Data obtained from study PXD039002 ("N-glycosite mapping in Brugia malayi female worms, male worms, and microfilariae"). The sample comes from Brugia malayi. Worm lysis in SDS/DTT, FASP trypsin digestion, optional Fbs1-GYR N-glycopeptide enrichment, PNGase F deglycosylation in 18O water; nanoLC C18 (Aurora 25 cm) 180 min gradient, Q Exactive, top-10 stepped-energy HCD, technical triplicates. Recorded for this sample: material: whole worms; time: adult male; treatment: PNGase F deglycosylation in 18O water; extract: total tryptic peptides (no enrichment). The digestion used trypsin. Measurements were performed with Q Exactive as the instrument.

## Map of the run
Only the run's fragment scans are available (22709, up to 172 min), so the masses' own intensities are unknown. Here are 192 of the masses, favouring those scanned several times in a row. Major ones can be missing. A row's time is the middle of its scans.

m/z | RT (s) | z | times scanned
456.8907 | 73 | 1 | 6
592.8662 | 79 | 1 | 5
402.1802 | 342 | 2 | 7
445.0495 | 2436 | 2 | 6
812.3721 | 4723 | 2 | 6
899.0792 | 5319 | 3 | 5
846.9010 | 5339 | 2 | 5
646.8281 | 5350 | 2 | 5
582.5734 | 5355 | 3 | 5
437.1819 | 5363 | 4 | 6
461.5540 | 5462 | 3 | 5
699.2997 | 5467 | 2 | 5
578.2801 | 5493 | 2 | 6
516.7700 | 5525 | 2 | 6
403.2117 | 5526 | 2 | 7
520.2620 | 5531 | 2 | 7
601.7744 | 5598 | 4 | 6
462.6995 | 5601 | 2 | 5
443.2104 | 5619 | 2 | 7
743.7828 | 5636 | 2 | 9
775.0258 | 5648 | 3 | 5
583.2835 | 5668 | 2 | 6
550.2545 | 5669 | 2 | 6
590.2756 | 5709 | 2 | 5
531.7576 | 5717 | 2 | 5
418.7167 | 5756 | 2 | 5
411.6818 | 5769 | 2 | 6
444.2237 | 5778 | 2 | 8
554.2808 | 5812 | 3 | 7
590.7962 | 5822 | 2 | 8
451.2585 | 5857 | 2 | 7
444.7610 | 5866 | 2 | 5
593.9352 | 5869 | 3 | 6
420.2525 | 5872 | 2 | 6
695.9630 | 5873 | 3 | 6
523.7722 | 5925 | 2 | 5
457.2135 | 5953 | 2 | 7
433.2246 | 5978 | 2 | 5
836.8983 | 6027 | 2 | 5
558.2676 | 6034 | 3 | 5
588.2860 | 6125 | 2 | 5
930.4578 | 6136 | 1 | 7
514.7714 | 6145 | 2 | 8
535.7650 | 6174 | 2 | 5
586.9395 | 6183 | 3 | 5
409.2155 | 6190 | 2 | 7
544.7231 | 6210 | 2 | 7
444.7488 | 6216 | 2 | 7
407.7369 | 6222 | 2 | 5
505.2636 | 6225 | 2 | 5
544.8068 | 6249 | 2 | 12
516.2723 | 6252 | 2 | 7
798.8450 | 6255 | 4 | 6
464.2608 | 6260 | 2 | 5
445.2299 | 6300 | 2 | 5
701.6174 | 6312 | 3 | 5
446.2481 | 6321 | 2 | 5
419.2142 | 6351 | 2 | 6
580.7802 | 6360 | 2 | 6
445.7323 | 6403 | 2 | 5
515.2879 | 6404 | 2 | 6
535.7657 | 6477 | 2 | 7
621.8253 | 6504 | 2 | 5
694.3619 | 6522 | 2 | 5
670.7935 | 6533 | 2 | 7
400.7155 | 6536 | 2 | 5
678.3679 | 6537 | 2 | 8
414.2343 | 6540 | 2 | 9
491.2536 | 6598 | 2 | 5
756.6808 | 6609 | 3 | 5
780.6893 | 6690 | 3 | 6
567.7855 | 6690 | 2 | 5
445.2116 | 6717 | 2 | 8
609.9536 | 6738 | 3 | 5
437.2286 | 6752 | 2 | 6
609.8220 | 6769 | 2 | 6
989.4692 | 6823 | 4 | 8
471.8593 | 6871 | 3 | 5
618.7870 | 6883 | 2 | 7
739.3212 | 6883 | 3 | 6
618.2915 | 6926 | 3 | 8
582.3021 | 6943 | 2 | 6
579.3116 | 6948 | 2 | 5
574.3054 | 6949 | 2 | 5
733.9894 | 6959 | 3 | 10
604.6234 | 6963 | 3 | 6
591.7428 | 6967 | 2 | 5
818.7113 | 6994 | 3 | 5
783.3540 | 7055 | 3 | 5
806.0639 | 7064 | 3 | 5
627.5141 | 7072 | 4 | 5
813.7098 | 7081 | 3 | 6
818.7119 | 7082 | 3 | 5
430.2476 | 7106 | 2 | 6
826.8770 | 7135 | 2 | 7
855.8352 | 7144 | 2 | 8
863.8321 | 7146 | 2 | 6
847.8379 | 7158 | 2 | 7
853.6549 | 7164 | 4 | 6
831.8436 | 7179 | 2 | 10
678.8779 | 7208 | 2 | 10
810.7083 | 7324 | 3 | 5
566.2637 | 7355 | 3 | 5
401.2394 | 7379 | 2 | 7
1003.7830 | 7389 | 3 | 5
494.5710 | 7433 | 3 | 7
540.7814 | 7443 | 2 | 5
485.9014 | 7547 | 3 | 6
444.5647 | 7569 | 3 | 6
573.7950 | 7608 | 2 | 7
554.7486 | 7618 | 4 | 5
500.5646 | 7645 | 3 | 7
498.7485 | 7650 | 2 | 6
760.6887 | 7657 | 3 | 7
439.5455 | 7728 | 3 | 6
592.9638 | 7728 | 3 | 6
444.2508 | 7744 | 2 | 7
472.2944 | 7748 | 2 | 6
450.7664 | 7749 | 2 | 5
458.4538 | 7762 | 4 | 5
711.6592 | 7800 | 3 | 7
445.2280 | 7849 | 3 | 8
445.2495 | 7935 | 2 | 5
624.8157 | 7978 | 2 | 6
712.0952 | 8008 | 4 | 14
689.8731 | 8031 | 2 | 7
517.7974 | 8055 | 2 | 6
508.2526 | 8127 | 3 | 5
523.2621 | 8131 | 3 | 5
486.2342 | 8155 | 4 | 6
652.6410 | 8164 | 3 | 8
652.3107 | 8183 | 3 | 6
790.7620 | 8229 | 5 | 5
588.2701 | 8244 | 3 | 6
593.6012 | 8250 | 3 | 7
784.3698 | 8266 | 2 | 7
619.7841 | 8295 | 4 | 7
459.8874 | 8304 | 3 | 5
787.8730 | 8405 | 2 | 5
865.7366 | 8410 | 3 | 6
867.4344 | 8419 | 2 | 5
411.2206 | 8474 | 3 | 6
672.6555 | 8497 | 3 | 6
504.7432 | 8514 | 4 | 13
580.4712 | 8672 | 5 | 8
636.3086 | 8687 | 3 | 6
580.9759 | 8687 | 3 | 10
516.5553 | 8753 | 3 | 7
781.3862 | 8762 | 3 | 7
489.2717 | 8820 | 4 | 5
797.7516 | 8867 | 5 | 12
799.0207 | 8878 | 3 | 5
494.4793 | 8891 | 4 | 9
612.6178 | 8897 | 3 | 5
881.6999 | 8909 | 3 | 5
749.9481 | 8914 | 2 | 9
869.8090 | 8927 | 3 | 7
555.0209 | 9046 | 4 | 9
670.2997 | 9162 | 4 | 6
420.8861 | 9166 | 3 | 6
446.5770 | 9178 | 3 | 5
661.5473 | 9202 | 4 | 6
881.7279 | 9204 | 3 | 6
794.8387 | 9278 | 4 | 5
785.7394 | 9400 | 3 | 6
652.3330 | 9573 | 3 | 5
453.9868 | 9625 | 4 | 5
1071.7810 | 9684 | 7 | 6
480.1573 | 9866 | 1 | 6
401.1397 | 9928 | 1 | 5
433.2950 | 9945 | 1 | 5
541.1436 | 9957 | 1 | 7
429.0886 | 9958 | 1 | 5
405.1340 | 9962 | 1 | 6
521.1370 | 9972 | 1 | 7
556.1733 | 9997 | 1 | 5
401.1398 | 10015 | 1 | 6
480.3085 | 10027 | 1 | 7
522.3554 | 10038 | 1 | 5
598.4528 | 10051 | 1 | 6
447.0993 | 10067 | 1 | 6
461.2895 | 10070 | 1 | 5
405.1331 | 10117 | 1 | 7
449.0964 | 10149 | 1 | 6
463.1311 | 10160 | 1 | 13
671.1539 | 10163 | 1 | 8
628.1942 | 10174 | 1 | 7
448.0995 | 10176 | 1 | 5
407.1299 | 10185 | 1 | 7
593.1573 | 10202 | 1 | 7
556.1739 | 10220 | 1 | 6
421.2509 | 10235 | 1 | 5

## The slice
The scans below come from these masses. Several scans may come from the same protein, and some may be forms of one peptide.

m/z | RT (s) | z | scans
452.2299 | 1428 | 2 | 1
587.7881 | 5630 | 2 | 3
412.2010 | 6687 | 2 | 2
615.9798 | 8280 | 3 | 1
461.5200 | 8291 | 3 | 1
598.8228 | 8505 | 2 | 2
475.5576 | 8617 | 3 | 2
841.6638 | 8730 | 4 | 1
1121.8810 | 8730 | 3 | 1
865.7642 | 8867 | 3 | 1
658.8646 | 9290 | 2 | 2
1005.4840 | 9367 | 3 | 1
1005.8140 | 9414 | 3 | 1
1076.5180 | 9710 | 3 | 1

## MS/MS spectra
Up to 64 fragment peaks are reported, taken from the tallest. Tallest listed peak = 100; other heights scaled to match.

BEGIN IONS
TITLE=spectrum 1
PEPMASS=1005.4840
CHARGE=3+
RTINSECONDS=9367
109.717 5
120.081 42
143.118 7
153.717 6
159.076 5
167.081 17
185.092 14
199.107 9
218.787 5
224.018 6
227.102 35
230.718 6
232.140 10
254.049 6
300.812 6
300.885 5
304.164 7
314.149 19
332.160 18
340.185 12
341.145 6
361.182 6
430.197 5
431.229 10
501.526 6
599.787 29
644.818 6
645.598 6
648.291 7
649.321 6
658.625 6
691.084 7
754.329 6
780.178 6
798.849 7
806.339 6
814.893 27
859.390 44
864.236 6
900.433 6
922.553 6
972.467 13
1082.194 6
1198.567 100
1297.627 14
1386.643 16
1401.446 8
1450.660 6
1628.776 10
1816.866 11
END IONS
Identified fragments: 232.140 is y2, 361.182 is y3, 648.291 is y6, 859.390 is y8, 430.197 is y8 2+, 972.467 is y9, 1198.567 is y11, 599.787 is y11 2+, 1297.627 is y12, 649.321 is y12 2+, 1628.776 is y15, 814.893 is y15 2+, 754.329 is b8, 1386.643 is b14, 1816.866 is b18, 143.118 is a2, 159.076 is int(GT), 167.081 is int(PS-H2O), 185.092 is int(PS), 199.107 is int(PE-CO), 227.102 is int(PE), 314.149 is int(ISM-H2O), 332.160 is int(ISM), 340.185 is int(PEL), 341.145 is int(PEN), 431.229 is int(PSFV), 120.081 is imm F
Proposed peptide: GLEGGPENSTISMLPSFVPELPNGTEEGR (0.90)
From: Hexokinase (Bm4678, A0A0K0JFP3)

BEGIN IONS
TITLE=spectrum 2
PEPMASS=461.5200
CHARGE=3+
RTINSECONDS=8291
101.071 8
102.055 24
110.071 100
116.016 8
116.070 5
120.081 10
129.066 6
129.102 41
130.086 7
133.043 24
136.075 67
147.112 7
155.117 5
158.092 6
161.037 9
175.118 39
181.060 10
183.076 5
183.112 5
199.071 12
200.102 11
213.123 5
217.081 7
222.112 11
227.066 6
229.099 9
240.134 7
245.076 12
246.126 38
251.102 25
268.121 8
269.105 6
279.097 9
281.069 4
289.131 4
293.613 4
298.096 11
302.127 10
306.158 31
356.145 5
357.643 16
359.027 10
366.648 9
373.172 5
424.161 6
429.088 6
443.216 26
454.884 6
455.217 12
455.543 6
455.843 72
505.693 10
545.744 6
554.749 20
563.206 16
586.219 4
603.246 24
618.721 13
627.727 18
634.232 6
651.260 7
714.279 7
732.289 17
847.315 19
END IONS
Identified fragments: 175.118 is y1, 306.158 is y2, 443.216 is y3, 222.112 is y3 2+, 603.246 is y4, 302.127 is y4 2+, 732.289 is y5, 366.648 is y5 2+, 847.315 is y6, 424.161 is y6 2+, 505.693 is y7 2+, 563.206 is y8 2+, 627.727 is y9 2+, 373.172 is b3, 651.260 is b5, 158.092 is y1-NH3, 289.131 is y2-NH3, 586.219 is y4-NH3, 293.613 is y4-NH3 2+, 714.279 is y5-H2O, 357.643 is y5-H2O 2+, 618.721 is y9-H2O 2+, 240.134 is b2-H2O, 356.145 is b3-NH3, 634.232 is b5-NH3, 455.843 is prec-NH3 3+, 217.081 is int(ED-CO), 227.066 is int(ED-H2O), 245.076 is int(ED), 251.102 is int(DY-CO), 269.105 is int(HM), 279.097 is int(DY), 298.096 is int(C[Carbamidomethyl]H), 102.055 is imm E, 110.071 is imm H, 133.043 is imm C(cam), 136.075 is imm Y
Proposed peptide: KEDYDEC[Carbamidomethyl]HMR (0.99)
From: Hexokinase (Bm4678, A0A0K0JFP3)

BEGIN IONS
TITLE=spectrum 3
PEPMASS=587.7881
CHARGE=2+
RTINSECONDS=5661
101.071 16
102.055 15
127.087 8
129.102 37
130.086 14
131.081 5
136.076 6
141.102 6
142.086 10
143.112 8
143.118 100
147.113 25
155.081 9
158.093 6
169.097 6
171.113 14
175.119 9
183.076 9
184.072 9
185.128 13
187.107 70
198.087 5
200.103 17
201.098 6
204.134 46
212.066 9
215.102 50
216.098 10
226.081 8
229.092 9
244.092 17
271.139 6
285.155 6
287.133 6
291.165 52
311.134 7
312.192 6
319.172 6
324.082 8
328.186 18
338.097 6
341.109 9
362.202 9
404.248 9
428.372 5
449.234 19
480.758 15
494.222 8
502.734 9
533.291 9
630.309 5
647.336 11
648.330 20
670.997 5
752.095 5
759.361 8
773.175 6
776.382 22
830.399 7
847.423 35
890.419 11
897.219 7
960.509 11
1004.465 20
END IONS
Identified fragments: 147.113 is y1, 204.134 is y2, 291.165 is y3, 404.248 is y4, 533.291 is y5, 647.336 is y6, 776.382 is y7, 890.419 is y8, 1004.465 is y9, 502.734 is y9 2+, 171.113 is b2, 285.155 is b3, 129.102 is y1-H2O, 130.086 is y1-NH3, 187.107 is y2-NH3, 630.309 is y6-NH3, 494.222 is y9-NH3 2+, 143.118 is a2, 201.098 is int(NN-CO), 216.098 is int(NE-CO), 226.081 is int(NE-H2O), 229.092 is int(NN), 244.092 is int(NE), 102.055 is imm E
Proposed peptide: GINNENEISGK (0.99)
From: Hexokinase (Bm4678, A0A0K0JFP3)

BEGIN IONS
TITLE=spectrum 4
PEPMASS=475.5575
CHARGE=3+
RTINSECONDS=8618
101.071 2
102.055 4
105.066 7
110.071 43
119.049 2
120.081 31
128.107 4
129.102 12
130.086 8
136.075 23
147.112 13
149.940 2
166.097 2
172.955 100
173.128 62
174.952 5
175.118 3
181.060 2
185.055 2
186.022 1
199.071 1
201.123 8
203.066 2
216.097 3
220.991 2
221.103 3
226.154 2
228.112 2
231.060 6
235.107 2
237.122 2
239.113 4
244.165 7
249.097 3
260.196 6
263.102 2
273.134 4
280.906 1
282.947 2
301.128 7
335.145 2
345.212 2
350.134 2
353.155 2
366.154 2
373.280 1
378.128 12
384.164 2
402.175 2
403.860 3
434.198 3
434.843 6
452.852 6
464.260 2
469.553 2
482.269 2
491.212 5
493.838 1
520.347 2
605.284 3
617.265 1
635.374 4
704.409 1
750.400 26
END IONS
Identified fragments: 147.112 is y1, 244.165 is y2, 345.212 is y3, 482.269 is y4, 605.284 is y9 2+, 403.860 is y9 3+, 216.097 is b2, 353.155 is b3, 617.265 is b5, 129.102 is y1-H2O, 130.086 is y1-NH3, 226.154 is y2-H2O, 464.260 is y4-H2O, 199.071 is b2-NH3, 335.145 is b3-H2O, 469.553 is prec-H2O 3+, 384.164 is int(HYT-H2O), 402.175 is int(HYT), 101.071 is imm Q, 110.071 is imm H, 136.075 is imm Y
Proposed peptide: SQHYTYYHTPK (0.99)
From: Uncharacterized protein (Bma-pqn-52, A0A4E9FFL2)

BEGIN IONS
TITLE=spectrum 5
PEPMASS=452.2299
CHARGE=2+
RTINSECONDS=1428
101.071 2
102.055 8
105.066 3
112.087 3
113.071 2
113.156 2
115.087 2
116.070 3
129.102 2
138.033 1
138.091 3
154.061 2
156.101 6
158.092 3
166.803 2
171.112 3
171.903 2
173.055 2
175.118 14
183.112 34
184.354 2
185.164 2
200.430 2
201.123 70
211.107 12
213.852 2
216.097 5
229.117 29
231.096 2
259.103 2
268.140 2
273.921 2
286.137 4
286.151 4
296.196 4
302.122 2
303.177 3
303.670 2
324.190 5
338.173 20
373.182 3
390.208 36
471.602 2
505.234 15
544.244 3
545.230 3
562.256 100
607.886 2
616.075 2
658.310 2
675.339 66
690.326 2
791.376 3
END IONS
Identified fragments: 175.118 is y1, 303.177 is y2, 390.208 is y3, 505.234 is y4, 562.256 is y5, 675.339 is y6, 338.173 is y6 2+, 229.117 is b2, 158.092 is y1-NH3, 286.151 is y2-NH3, 373.182 is y3-NH3, 544.244 is y5-H2O, 545.230 is y5-NH3, 658.310 is y6-NH3, 211.107 is b2-H2O, 324.190 is b3-H2O, 102.055 is a1, 201.123 is a2, 171.112 is int(IG), 173.055 is int(GD), 216.097 is int(SQ), 286.137 is int(IGD), 101.071 is imm Q, 112.087 is imm R-NH3
Proposed peptide: EVIGDSQR (0.99)
From: Uncharacterized protein (Bma-pqn-52, A0A4E9FFL2)

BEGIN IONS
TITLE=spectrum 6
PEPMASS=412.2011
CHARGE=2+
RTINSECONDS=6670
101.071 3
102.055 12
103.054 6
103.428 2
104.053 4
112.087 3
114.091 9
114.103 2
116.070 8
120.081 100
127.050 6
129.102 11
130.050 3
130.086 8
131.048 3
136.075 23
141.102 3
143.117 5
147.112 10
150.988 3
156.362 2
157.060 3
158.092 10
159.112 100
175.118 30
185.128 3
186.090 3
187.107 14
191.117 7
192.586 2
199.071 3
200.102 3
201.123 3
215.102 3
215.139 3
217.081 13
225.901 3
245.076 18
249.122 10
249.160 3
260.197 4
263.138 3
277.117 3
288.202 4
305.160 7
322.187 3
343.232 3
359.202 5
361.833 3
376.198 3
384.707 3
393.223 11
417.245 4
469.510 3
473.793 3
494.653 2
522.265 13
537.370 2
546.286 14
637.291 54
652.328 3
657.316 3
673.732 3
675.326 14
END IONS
Identified fragments: 175.118 is y1, 322.187 is y2, 393.223 is y3, 522.265 is y4, 637.291 is y5, 187.107 is b2, 158.092 is y1-NH3, 305.160 is y2-NH3, 376.198 is y3-NH3, 159.112 is a2, 215.102 is int(VD), 217.081 is int(DE-CO), 245.076 is int(DE), 102.055 is imm E, 112.087 is imm R-NH3, 120.081 is imm F
Proposed peptide: SVDEAFR (0.98)
From: Peroxiredoxin 1 (TSA1, P48822)

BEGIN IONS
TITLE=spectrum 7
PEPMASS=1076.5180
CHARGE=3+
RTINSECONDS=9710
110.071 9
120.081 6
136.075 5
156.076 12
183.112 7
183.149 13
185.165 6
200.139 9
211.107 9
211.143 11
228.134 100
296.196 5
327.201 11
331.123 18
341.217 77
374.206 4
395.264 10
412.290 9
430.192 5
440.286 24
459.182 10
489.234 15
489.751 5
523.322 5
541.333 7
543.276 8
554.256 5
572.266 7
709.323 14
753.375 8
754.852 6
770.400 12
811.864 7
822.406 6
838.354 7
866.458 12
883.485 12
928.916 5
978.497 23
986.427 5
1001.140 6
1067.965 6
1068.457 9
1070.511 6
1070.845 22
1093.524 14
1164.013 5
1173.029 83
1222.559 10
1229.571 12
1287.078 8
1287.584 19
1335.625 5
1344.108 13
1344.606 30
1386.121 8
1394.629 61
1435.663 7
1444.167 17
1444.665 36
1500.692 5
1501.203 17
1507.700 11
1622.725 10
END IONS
Identified fragments: 156.076 is y1, 459.182 is y4, 572.266 is y5, 709.323 is y6, 822.406 is y7, 978.497 is y9, 489.751 is y9 2+, 1093.524 is y10, 1222.559 is y11, 1507.700 is y14, 228.134 is b2, 341.217 is b3, 440.286 is b4, 541.333 is b5, 770.400 is b7, 883.485 is b8, 554.256 is y5-H2O, 1164.013 is y21-NH3 2+, 211.107 is b2-NH3, 523.322 is b5-H2O, 753.375 is b7-NH3, 866.458 is b8-NH3, 200.139 is a2, 412.290 is a4, 1070.511 is prec-NH3 3+, 183.149 is int(IP-CO), 211.143 is int(IP), 327.201 is int(NLV), 331.123 is int(TND), 374.206 is int(PIY), 430.192 is int(VTND), 489.234 is int(PIYD), 110.071 is imm H, 120.081 is imm F, 136.075 is imm Y, 1070.845 is prec-NH3 3+ isotope
Proposed peptide: INLVTNDIPIYDSFNGDIEN[Deamidated]GVIHLSTDH via the M+1 peak (0.90)
From: Hexokinase (Bm4678, A0A0K0JFP3)

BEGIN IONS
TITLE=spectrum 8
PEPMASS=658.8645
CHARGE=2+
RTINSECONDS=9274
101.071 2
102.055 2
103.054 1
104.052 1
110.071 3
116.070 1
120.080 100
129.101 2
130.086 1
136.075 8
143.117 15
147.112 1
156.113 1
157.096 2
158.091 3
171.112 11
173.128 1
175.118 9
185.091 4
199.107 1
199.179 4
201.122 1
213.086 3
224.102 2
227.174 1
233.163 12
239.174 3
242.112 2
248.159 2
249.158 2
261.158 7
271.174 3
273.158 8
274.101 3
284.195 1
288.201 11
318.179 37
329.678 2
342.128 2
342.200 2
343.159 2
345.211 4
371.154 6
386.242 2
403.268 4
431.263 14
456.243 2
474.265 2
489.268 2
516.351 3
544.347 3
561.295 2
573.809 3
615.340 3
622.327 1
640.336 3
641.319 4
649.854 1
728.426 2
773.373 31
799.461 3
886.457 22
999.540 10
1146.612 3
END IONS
Identified fragments: 175.118 is y1, 288.201 is y2, 474.265 is y4, 561.295 is y5, 329.678 is y6 2+, 773.373 is y7, 886.457 is y8, 999.540 is y9, 1146.612 is y10, 573.809 is y10 2+, 171.112 is b2, 318.179 is b3, 431.263 is b4, 544.347 is b5, 158.091 is y1-NH3, 271.174 is y2-NH3, 640.336 is y6-H2O, 641.319 is y6-NH3, 143.117 is a2, 403.268 is a4, 516.351 is a5, 649.854 is prec-H2O 2+, 157.096 is int(PS-CO), 185.091 is int(PS), 199.179 is int(LI-CO), 213.086 is int(DP), 224.102 is int(PSG-H2O), 227.174 is int(LI), 233.163 is int(LF-CO), 242.112 is int(PSG), 261.158 is int(LF), 274.101 is int(SGE), 342.200 is int(LID), 371.154 is int(PSGE), 489.268 is int(FLID), 102.055 is imm E, 120.080 is imm F
Proposed peptide: GLFLIDPSGEIR (0.99)
From: Peroxiredoxin 1 (TSA1, P48822)

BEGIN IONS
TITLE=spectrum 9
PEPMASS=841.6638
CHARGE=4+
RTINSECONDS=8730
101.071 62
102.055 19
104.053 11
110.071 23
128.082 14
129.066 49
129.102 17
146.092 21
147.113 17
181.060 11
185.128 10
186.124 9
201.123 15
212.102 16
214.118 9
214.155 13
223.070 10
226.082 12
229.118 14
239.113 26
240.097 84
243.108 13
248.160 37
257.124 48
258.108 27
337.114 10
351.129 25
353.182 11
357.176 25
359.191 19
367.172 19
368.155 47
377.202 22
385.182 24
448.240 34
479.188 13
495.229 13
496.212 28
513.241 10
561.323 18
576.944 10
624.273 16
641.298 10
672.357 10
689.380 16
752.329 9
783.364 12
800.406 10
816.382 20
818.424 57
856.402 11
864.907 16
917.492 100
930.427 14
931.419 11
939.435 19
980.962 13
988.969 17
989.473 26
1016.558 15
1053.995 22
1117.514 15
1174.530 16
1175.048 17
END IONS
Identified fragments: 147.113 is y1, 248.160 is y2, 377.202 is y3, 448.240 is y4, 561.323 is y5, 689.380 is y6, 818.424 is y7, 917.492 is y8, 1016.558 is y9, 257.124 is b2, 385.182 is b3, 513.241 is b4, 641.298 is b5, 939.435 is b15 2+, 988.969 is b16 2+, 1117.514 is b18 2+, 1174.530 is b19 2+, 129.102 is y1-H2O, 359.191 is y3-H2O, 672.357 is y6-NH3, 800.406 is y7-H2O, 239.113 is b2-H2O, 240.097 is b2-NH3, 367.172 is b3-H2O, 368.155 is b3-NH3, 495.229 is b4-H2O, 496.212 is b4-NH3, 624.273 is b5-NH3, 752.329 is b6-NH3, 864.907 is b14-H2O 2+, 930.427 is b15-H2O 2+, 101.071 is a1, 185.128 is int(IA), 186.124 is int(NV-CO), 201.123 is int(VT), 214.118 is int(NV), 229.118 is int(VE), 243.108 is int(QN), 258.108 is int(EQ), 357.176 is int(VEQ), 102.055 is imm E, 104.053 is imm M, 110.071 is imm H, 989.473 is b16 2+ isotope
Proposed peptide: QQQQQQQQQQQHVTMVEQNVVEQIAETK (0.99)
From: Hexokinase (Bm4678, A0A0K0JFP3)

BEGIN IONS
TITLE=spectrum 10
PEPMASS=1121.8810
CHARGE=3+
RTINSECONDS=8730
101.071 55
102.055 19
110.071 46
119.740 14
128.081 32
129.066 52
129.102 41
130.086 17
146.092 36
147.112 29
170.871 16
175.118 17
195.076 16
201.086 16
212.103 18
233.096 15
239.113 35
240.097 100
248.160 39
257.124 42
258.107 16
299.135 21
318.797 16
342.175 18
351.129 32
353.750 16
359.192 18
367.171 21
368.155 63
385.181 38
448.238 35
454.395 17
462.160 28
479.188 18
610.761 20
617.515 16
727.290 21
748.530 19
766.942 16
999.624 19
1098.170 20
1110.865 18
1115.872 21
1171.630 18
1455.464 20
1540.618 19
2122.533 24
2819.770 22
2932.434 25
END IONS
The same neutral mass as scan 9, in a different charge state and at about the same time. Recurring here: that scan's b2, b3, y1, y2 and y4.
Identified fragments: 147.112 is y1, 248.160 is y2, 448.238 is y4, 257.124 is b2, 385.181 is b3, 129.102 is y1-H2O, 130.086 is y1-NH3, 359.192 is y3-H2O, 239.113 is b2-H2O, 240.097 is b2-NH3, 367.171 is b3-H2O, 368.155 is b3-NH3, 101.071 is a1, 1115.872 is prec-H2O 3+, 201.086 is int(AE), 233.096 is int(TM), 258.107 is int(EQ), 342.175 is int(QNV), 102.055 is imm E, 110.071 is imm H
Proposed peptide: QQQQQQQQQQQHVTMVEQNVVEQIAETK (0.60); or something else (0.40)
From: Hexokinase (Bm4678, A0A0K0JFP3), if the peptide is right

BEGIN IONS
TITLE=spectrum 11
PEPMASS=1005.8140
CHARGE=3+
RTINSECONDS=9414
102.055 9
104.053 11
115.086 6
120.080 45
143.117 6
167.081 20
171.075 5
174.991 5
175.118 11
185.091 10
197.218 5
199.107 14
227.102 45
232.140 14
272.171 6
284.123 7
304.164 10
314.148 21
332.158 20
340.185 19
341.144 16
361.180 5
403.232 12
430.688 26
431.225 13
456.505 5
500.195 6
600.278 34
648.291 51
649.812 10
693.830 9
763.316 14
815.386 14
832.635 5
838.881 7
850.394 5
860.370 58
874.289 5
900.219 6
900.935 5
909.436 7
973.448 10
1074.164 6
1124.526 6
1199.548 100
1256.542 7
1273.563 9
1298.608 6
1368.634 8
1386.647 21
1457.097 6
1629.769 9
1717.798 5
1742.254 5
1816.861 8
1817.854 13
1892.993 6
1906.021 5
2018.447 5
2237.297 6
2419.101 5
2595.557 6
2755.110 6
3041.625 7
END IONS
Against scan 1, the neutral mass is about 0.99 Da heavier. Recurring here: scan 1's b14, b18, y2, y3 and y6. Moved by the same mass, divided by the ion's charge: that scan's y8 to 860.370, y8 2+ to 430.688, y9 to 973.448, y11 to 1199.548, y11 2+ to 600.278.
Identified fragments: 175.118 is y1, 232.140 is y2, 361.180 is y3, 648.291 is y6, 763.316 is y7, 860.370 is y8, 430.688 is y8 2+, 973.448 is y9, 1199.548 is y11, 600.278 is y11 2+, 1298.608 is y12, 649.812 is y12 2+, 1629.769 is y15, 815.386 is y15 2+, 1273.563 is b13, 1386.647 is b14, 1717.798 is b17, 1816.861 is b18, 1124.526 is b12-H2O, 1256.542 is b13-NH3, 1368.634 is b14-H2O, 143.117 is a2, 167.081 is int(PS-H2O), 185.091 is int(PS), 199.107 is int(PE-CO), 227.102 is int(PE), 284.123 is int(GPE), 314.148 is int(PSF-H2O), 332.158 is int(PSF), 340.185 is int(PEL), 341.144 is int(PEN), 431.225 is int(PSFV), 500.195 is int(PN[Deamidated]GTE), 102.055 is imm E, 104.053 is imm M, 120.080 is imm F, 1817.854 is b18 isotope
Proposed peptide: GLEGGPENSTISMLPSFVPELPN[Deamidated]GTEEGR (0.90)
From: Hexokinase (Bm4678, A0A0K0JFP3)

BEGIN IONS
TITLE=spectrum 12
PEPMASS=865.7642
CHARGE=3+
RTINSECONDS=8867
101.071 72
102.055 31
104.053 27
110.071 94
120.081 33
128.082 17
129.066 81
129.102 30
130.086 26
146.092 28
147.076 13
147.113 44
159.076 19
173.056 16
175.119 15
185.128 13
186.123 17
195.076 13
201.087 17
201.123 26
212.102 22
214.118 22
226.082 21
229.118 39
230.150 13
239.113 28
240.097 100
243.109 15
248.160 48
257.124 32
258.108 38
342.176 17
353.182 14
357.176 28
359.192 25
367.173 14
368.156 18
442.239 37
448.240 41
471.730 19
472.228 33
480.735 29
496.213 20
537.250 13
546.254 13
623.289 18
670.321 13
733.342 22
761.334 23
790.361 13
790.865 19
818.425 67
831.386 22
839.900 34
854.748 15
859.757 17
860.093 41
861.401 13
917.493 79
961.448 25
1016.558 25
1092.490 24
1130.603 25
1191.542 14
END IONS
Compared with scan 9, this peptide measures about 768.36 Da lighter. Shared peaks include that scan's b2, y1, y2, y4, y7, y8 and y9. Moved by the same mass, divided by the ion's charge: scan 9's b18 2+ to 733.342 (b12 2+ here), b19 2+ to 790.361 (b13 2+ here).
Identified fragments: 147.113 is y1, 248.160 is y2, 448.240 is y4, 818.425 is y7, 917.493 is y8, 1016.558 is y9, 1130.603 is y10, 257.124 is b2, 733.342 is b12 2+, 790.361 is b13 2+, 839.900 is b14 2+, 129.102 is y1-H2O, 130.086 is y1-NH3, 230.150 is y2-H2O, 359.192 is y3-H2O, 239.113 is b2-H2O, 240.097 is b2-NH3, 367.173 is b3-H2O, 368.156 is b3-NH3, 496.213 is b4-NH3, 623.289 is b5-H2O, 761.334 is b6-NH3, 961.448 is b8-NH3, 480.735 is b8-H2O 2+, 1092.490 is b9-NH3, 546.254 is b9-H2O 2+, 831.386 is b14-NH3 2+, 101.071 is a1, 859.757 is prec-H2O 3+, 860.093 is prec-NH3 3+, 185.128 is int(IA), 186.123 is int(NV-CO), 201.087 is int(AE), 201.123 is int(VT), 214.118 is int(NV), 229.118 is int(VE), 243.109 is int(QN), 258.108 is int(EQ), 342.176 is int(QNV), 357.176 is int(VEQ), 102.055 is imm E, 104.053 is imm M, 110.071 is imm H, 790.865 is b13 2+ isotope
Proposed peptide: QQQQQHVTMVEQNVVEQIAETK (0.90)
From: Hexokinase (Bm4678, A0A0K0JFP3)

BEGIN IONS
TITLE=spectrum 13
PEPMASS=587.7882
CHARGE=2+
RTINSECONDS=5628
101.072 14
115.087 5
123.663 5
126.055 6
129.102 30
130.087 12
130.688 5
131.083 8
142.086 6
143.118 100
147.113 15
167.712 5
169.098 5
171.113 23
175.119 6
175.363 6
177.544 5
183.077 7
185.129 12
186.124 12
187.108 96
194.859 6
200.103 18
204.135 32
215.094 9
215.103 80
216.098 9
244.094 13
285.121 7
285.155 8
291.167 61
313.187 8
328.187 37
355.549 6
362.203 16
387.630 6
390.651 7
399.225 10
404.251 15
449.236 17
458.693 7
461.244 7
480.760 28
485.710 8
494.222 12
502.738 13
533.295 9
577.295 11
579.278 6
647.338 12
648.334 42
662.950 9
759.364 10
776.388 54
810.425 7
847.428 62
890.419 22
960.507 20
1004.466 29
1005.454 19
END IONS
The same precursor as scan 3. The peaks in common include scan 3's y2, y3, y4, y5, y6, y8, y9 and y9 2+.
Identified fragments: 147.113 is y1, 204.135 is y2, 291.167 is y3, 404.251 is y4, 533.295 is y5, 647.338 is y6, 890.419 is y8, 1004.466 is y9, 502.738 is y9 2+, 171.113 is b2, 285.155 is b3, 129.102 is y1-H2O, 130.087 is y1-NH3, 186.124 is y2-H2O, 187.108 is y2-NH3, 494.222 is y9-NH3 2+, 143.118 is a2, 579.278 is prec-NH3 2+, 216.098 is int(NE-CO), 244.094 is int(NE)
Proposed peptide: GINNENEISGK (0.99)
From: Hexokinase (Bm4678, A0A0K0JFP3)

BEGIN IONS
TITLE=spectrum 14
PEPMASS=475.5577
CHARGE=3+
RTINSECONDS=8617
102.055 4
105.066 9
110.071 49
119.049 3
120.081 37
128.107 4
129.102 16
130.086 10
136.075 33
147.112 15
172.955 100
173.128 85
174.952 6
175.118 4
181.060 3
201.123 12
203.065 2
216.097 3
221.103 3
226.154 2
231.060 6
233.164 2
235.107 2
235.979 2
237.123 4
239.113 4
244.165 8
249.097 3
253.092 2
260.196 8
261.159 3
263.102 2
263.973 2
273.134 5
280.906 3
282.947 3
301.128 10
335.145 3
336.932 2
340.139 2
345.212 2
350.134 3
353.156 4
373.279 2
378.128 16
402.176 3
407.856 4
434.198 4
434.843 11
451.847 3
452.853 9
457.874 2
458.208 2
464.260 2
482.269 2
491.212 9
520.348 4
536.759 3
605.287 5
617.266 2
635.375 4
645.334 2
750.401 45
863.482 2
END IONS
The same precursor as scan 4 and at about the same time. Recurring here: that scan's b2, b3, b5, y1, y2, y3, y4 and y9 2+.
Identified fragments: 147.112 is y1, 244.165 is y2, 345.212 is y3, 482.269 is y4, 645.334 is y5, 536.759 is y8 2+, 605.287 is y9 2+, 216.097 is b2, 353.156 is b3, 617.266 is b5, 129.102 is y1-H2O, 130.086 is y1-NH3, 226.154 is y2-H2O, 464.260 is y4-H2O, 335.145 is b3-H2O, 402.176 is int(HYT), 110.071 is imm H, 136.075 is imm Y
Proposed peptide: SQHYTYYHTPK (0.99)
From: Uncharacterized protein (Bma-pqn-52, A0A4E9FFL2)

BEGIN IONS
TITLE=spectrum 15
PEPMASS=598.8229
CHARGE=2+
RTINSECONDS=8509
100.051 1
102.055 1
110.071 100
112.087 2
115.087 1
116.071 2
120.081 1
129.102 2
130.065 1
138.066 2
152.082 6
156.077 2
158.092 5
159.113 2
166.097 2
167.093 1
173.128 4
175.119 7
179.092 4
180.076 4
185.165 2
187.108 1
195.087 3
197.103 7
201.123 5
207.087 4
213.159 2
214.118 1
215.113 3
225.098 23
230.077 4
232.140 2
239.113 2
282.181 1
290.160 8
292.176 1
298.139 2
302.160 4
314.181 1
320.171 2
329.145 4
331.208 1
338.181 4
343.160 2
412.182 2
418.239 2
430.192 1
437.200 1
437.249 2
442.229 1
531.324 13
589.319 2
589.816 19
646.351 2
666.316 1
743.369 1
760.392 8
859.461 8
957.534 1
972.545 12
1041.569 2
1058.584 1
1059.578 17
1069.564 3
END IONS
Identified fragments: 175.119 is y1, 232.140 is y2, 331.208 is y3, 418.239 is y4, 531.324 is y5, 646.351 is y6, 760.392 is y7, 859.461 is y8, 972.545 is y9, 1059.578 is y10, 225.098 is b2, 338.181 is b3, 437.249 is b4, 666.316 is b6, 158.092 is y1-NH3, 215.113 is y2-NH3, 314.181 is y3-NH3, 743.369 is y7-NH3, 1041.569 is y10-H2O, 207.087 is b2-H2O, 320.171 is b3-H2O, 197.103 is a2, 589.816 is prec-H2O 2+, 159.113 is int(SV-CO), 173.128 is int(SL-CO), 185.165 is int(LV-CO), 187.108 is int(SV), 201.123 is int(SL), 213.159 is int(LV), 214.118 is int(VN), 230.077 is int(ND), 329.145 is int(VND), 343.160 is int(NDL), 430.192 is int(NDLS), 442.229 is int(LVND), 110.071 is imm H, 112.087 is imm R-NH3
Proposed peptide: HSLVNDLSVGR (0.99)
From: Peroxiredoxin 1 (TSA1, P48822)

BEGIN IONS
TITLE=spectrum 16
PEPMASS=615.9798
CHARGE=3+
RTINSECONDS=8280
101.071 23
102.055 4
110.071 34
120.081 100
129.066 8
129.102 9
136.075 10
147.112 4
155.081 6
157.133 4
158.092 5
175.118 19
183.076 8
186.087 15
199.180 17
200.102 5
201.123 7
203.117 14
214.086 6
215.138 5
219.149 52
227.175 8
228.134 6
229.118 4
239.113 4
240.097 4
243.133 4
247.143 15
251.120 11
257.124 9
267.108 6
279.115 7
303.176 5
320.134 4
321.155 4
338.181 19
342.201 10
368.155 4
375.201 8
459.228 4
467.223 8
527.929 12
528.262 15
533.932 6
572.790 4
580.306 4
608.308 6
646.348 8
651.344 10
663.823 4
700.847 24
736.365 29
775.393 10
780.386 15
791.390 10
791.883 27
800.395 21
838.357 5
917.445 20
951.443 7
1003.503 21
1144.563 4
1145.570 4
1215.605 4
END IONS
Identified fragments: 175.118 is y1, 338.181 is y2, 467.223 is y3, 580.306 is y4, 651.344 is y5, 780.386 is y6, 917.445 is y7, 459.228 is y7 2+, 1144.563 is y9, 572.790 is y9 2+, 1215.605 is y10, 608.308 is y10 2+, 700.847 is y12 2+, 736.365 is y13 2+, 800.395 is y14 2+, 533.932 is y14 3+, 247.143 is b2, 375.201 is b3, 158.092 is y1-NH3, 321.155 is y2-NH3, 663.823 is y11-NH3 2+, 791.390 is y14-H2O 2+, 791.883 is y14-NH3 2+, 219.149 is a2, 129.066 is int(AG), 186.087 is int(GQ), 200.102 is int(QA), 215.138 is int(IE-CO), 228.134 is int(VQ), 239.113 is int(HE-CO), 243.133 is int(IE), 257.124 is int(QAG), 267.108 is int(HE), 101.071 is imm Q, 102.055 is imm E, 110.071 is imm H, 120.081 is imm F, 136.075 is imm Y, 1145.570 is y9 isotope
Proposed peptide: FVQAGQANIHEAIEYR (0.99)
From: Uncharacterized protein (Bma-pqn-52, A0A4E9FFL2)

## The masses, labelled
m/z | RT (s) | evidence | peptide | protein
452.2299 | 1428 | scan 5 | EVIGDSQR | Bma-pqn-52
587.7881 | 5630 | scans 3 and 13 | GINNENEISGK | Bm4678
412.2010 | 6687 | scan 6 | SVDEAFR | TSA1
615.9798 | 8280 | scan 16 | FVQAGQANIHEAIEYR | Bma-pqn-52
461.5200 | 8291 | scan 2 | KEDYDEC[Carbamidomethyl]HMR | Bm4678
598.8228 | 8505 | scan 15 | HSLVNDLSVGR | TSA1
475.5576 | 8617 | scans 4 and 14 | SQHYTYYHTPK | Bma-pqn-52
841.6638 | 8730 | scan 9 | QQQQQQQQQQQHVTMVEQNVVEQIAETK | Bm4678
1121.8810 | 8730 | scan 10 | QQQQQQQQQQQHVTMVEQNVVEQIAETK (uncertain) | Bm4678, if the peptide is right
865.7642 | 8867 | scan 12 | QQQQQHVTMVEQNVVEQIAETK | Bm4678
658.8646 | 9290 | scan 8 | GLFLIDPSGEIR | TSA1
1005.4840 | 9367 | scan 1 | GLEGGPENSTISMLPSFVPELPNGTEEGR | Bm4678
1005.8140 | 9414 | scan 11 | GLEGGPENSTISMLPSFVPELPN[Deamidated]GTEEGR | Bm4678
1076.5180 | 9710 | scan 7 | INLVTNDIPIYDSFNGDIEN[Deamidated]GVIHLSTDH via the M+1 peak | Bm4678

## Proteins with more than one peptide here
- Scans 1, 2, 3, 7, 9, 11, 12 and 13: 6 peptides of Hexokinase (Bm4678, A0A0K0JFP3). These scans cover residues 21-41, 83-111, 504-531 and 544-572 of its 572 residues. Scan 10 may belong here too.
- Scans 4, 5, 14 and 16: 3 peptides of Uncharacterized protein (Bma-pqn-52, A0A4E9FFL2). These scans cover residues 116-131 and 199-217 of its 283 residues.
- Scans 6, 8 and 15: 3 peptides of Peroxiredoxin 1 (TSA1, P48822). These scans cover residues 156-185 of its 229 residues.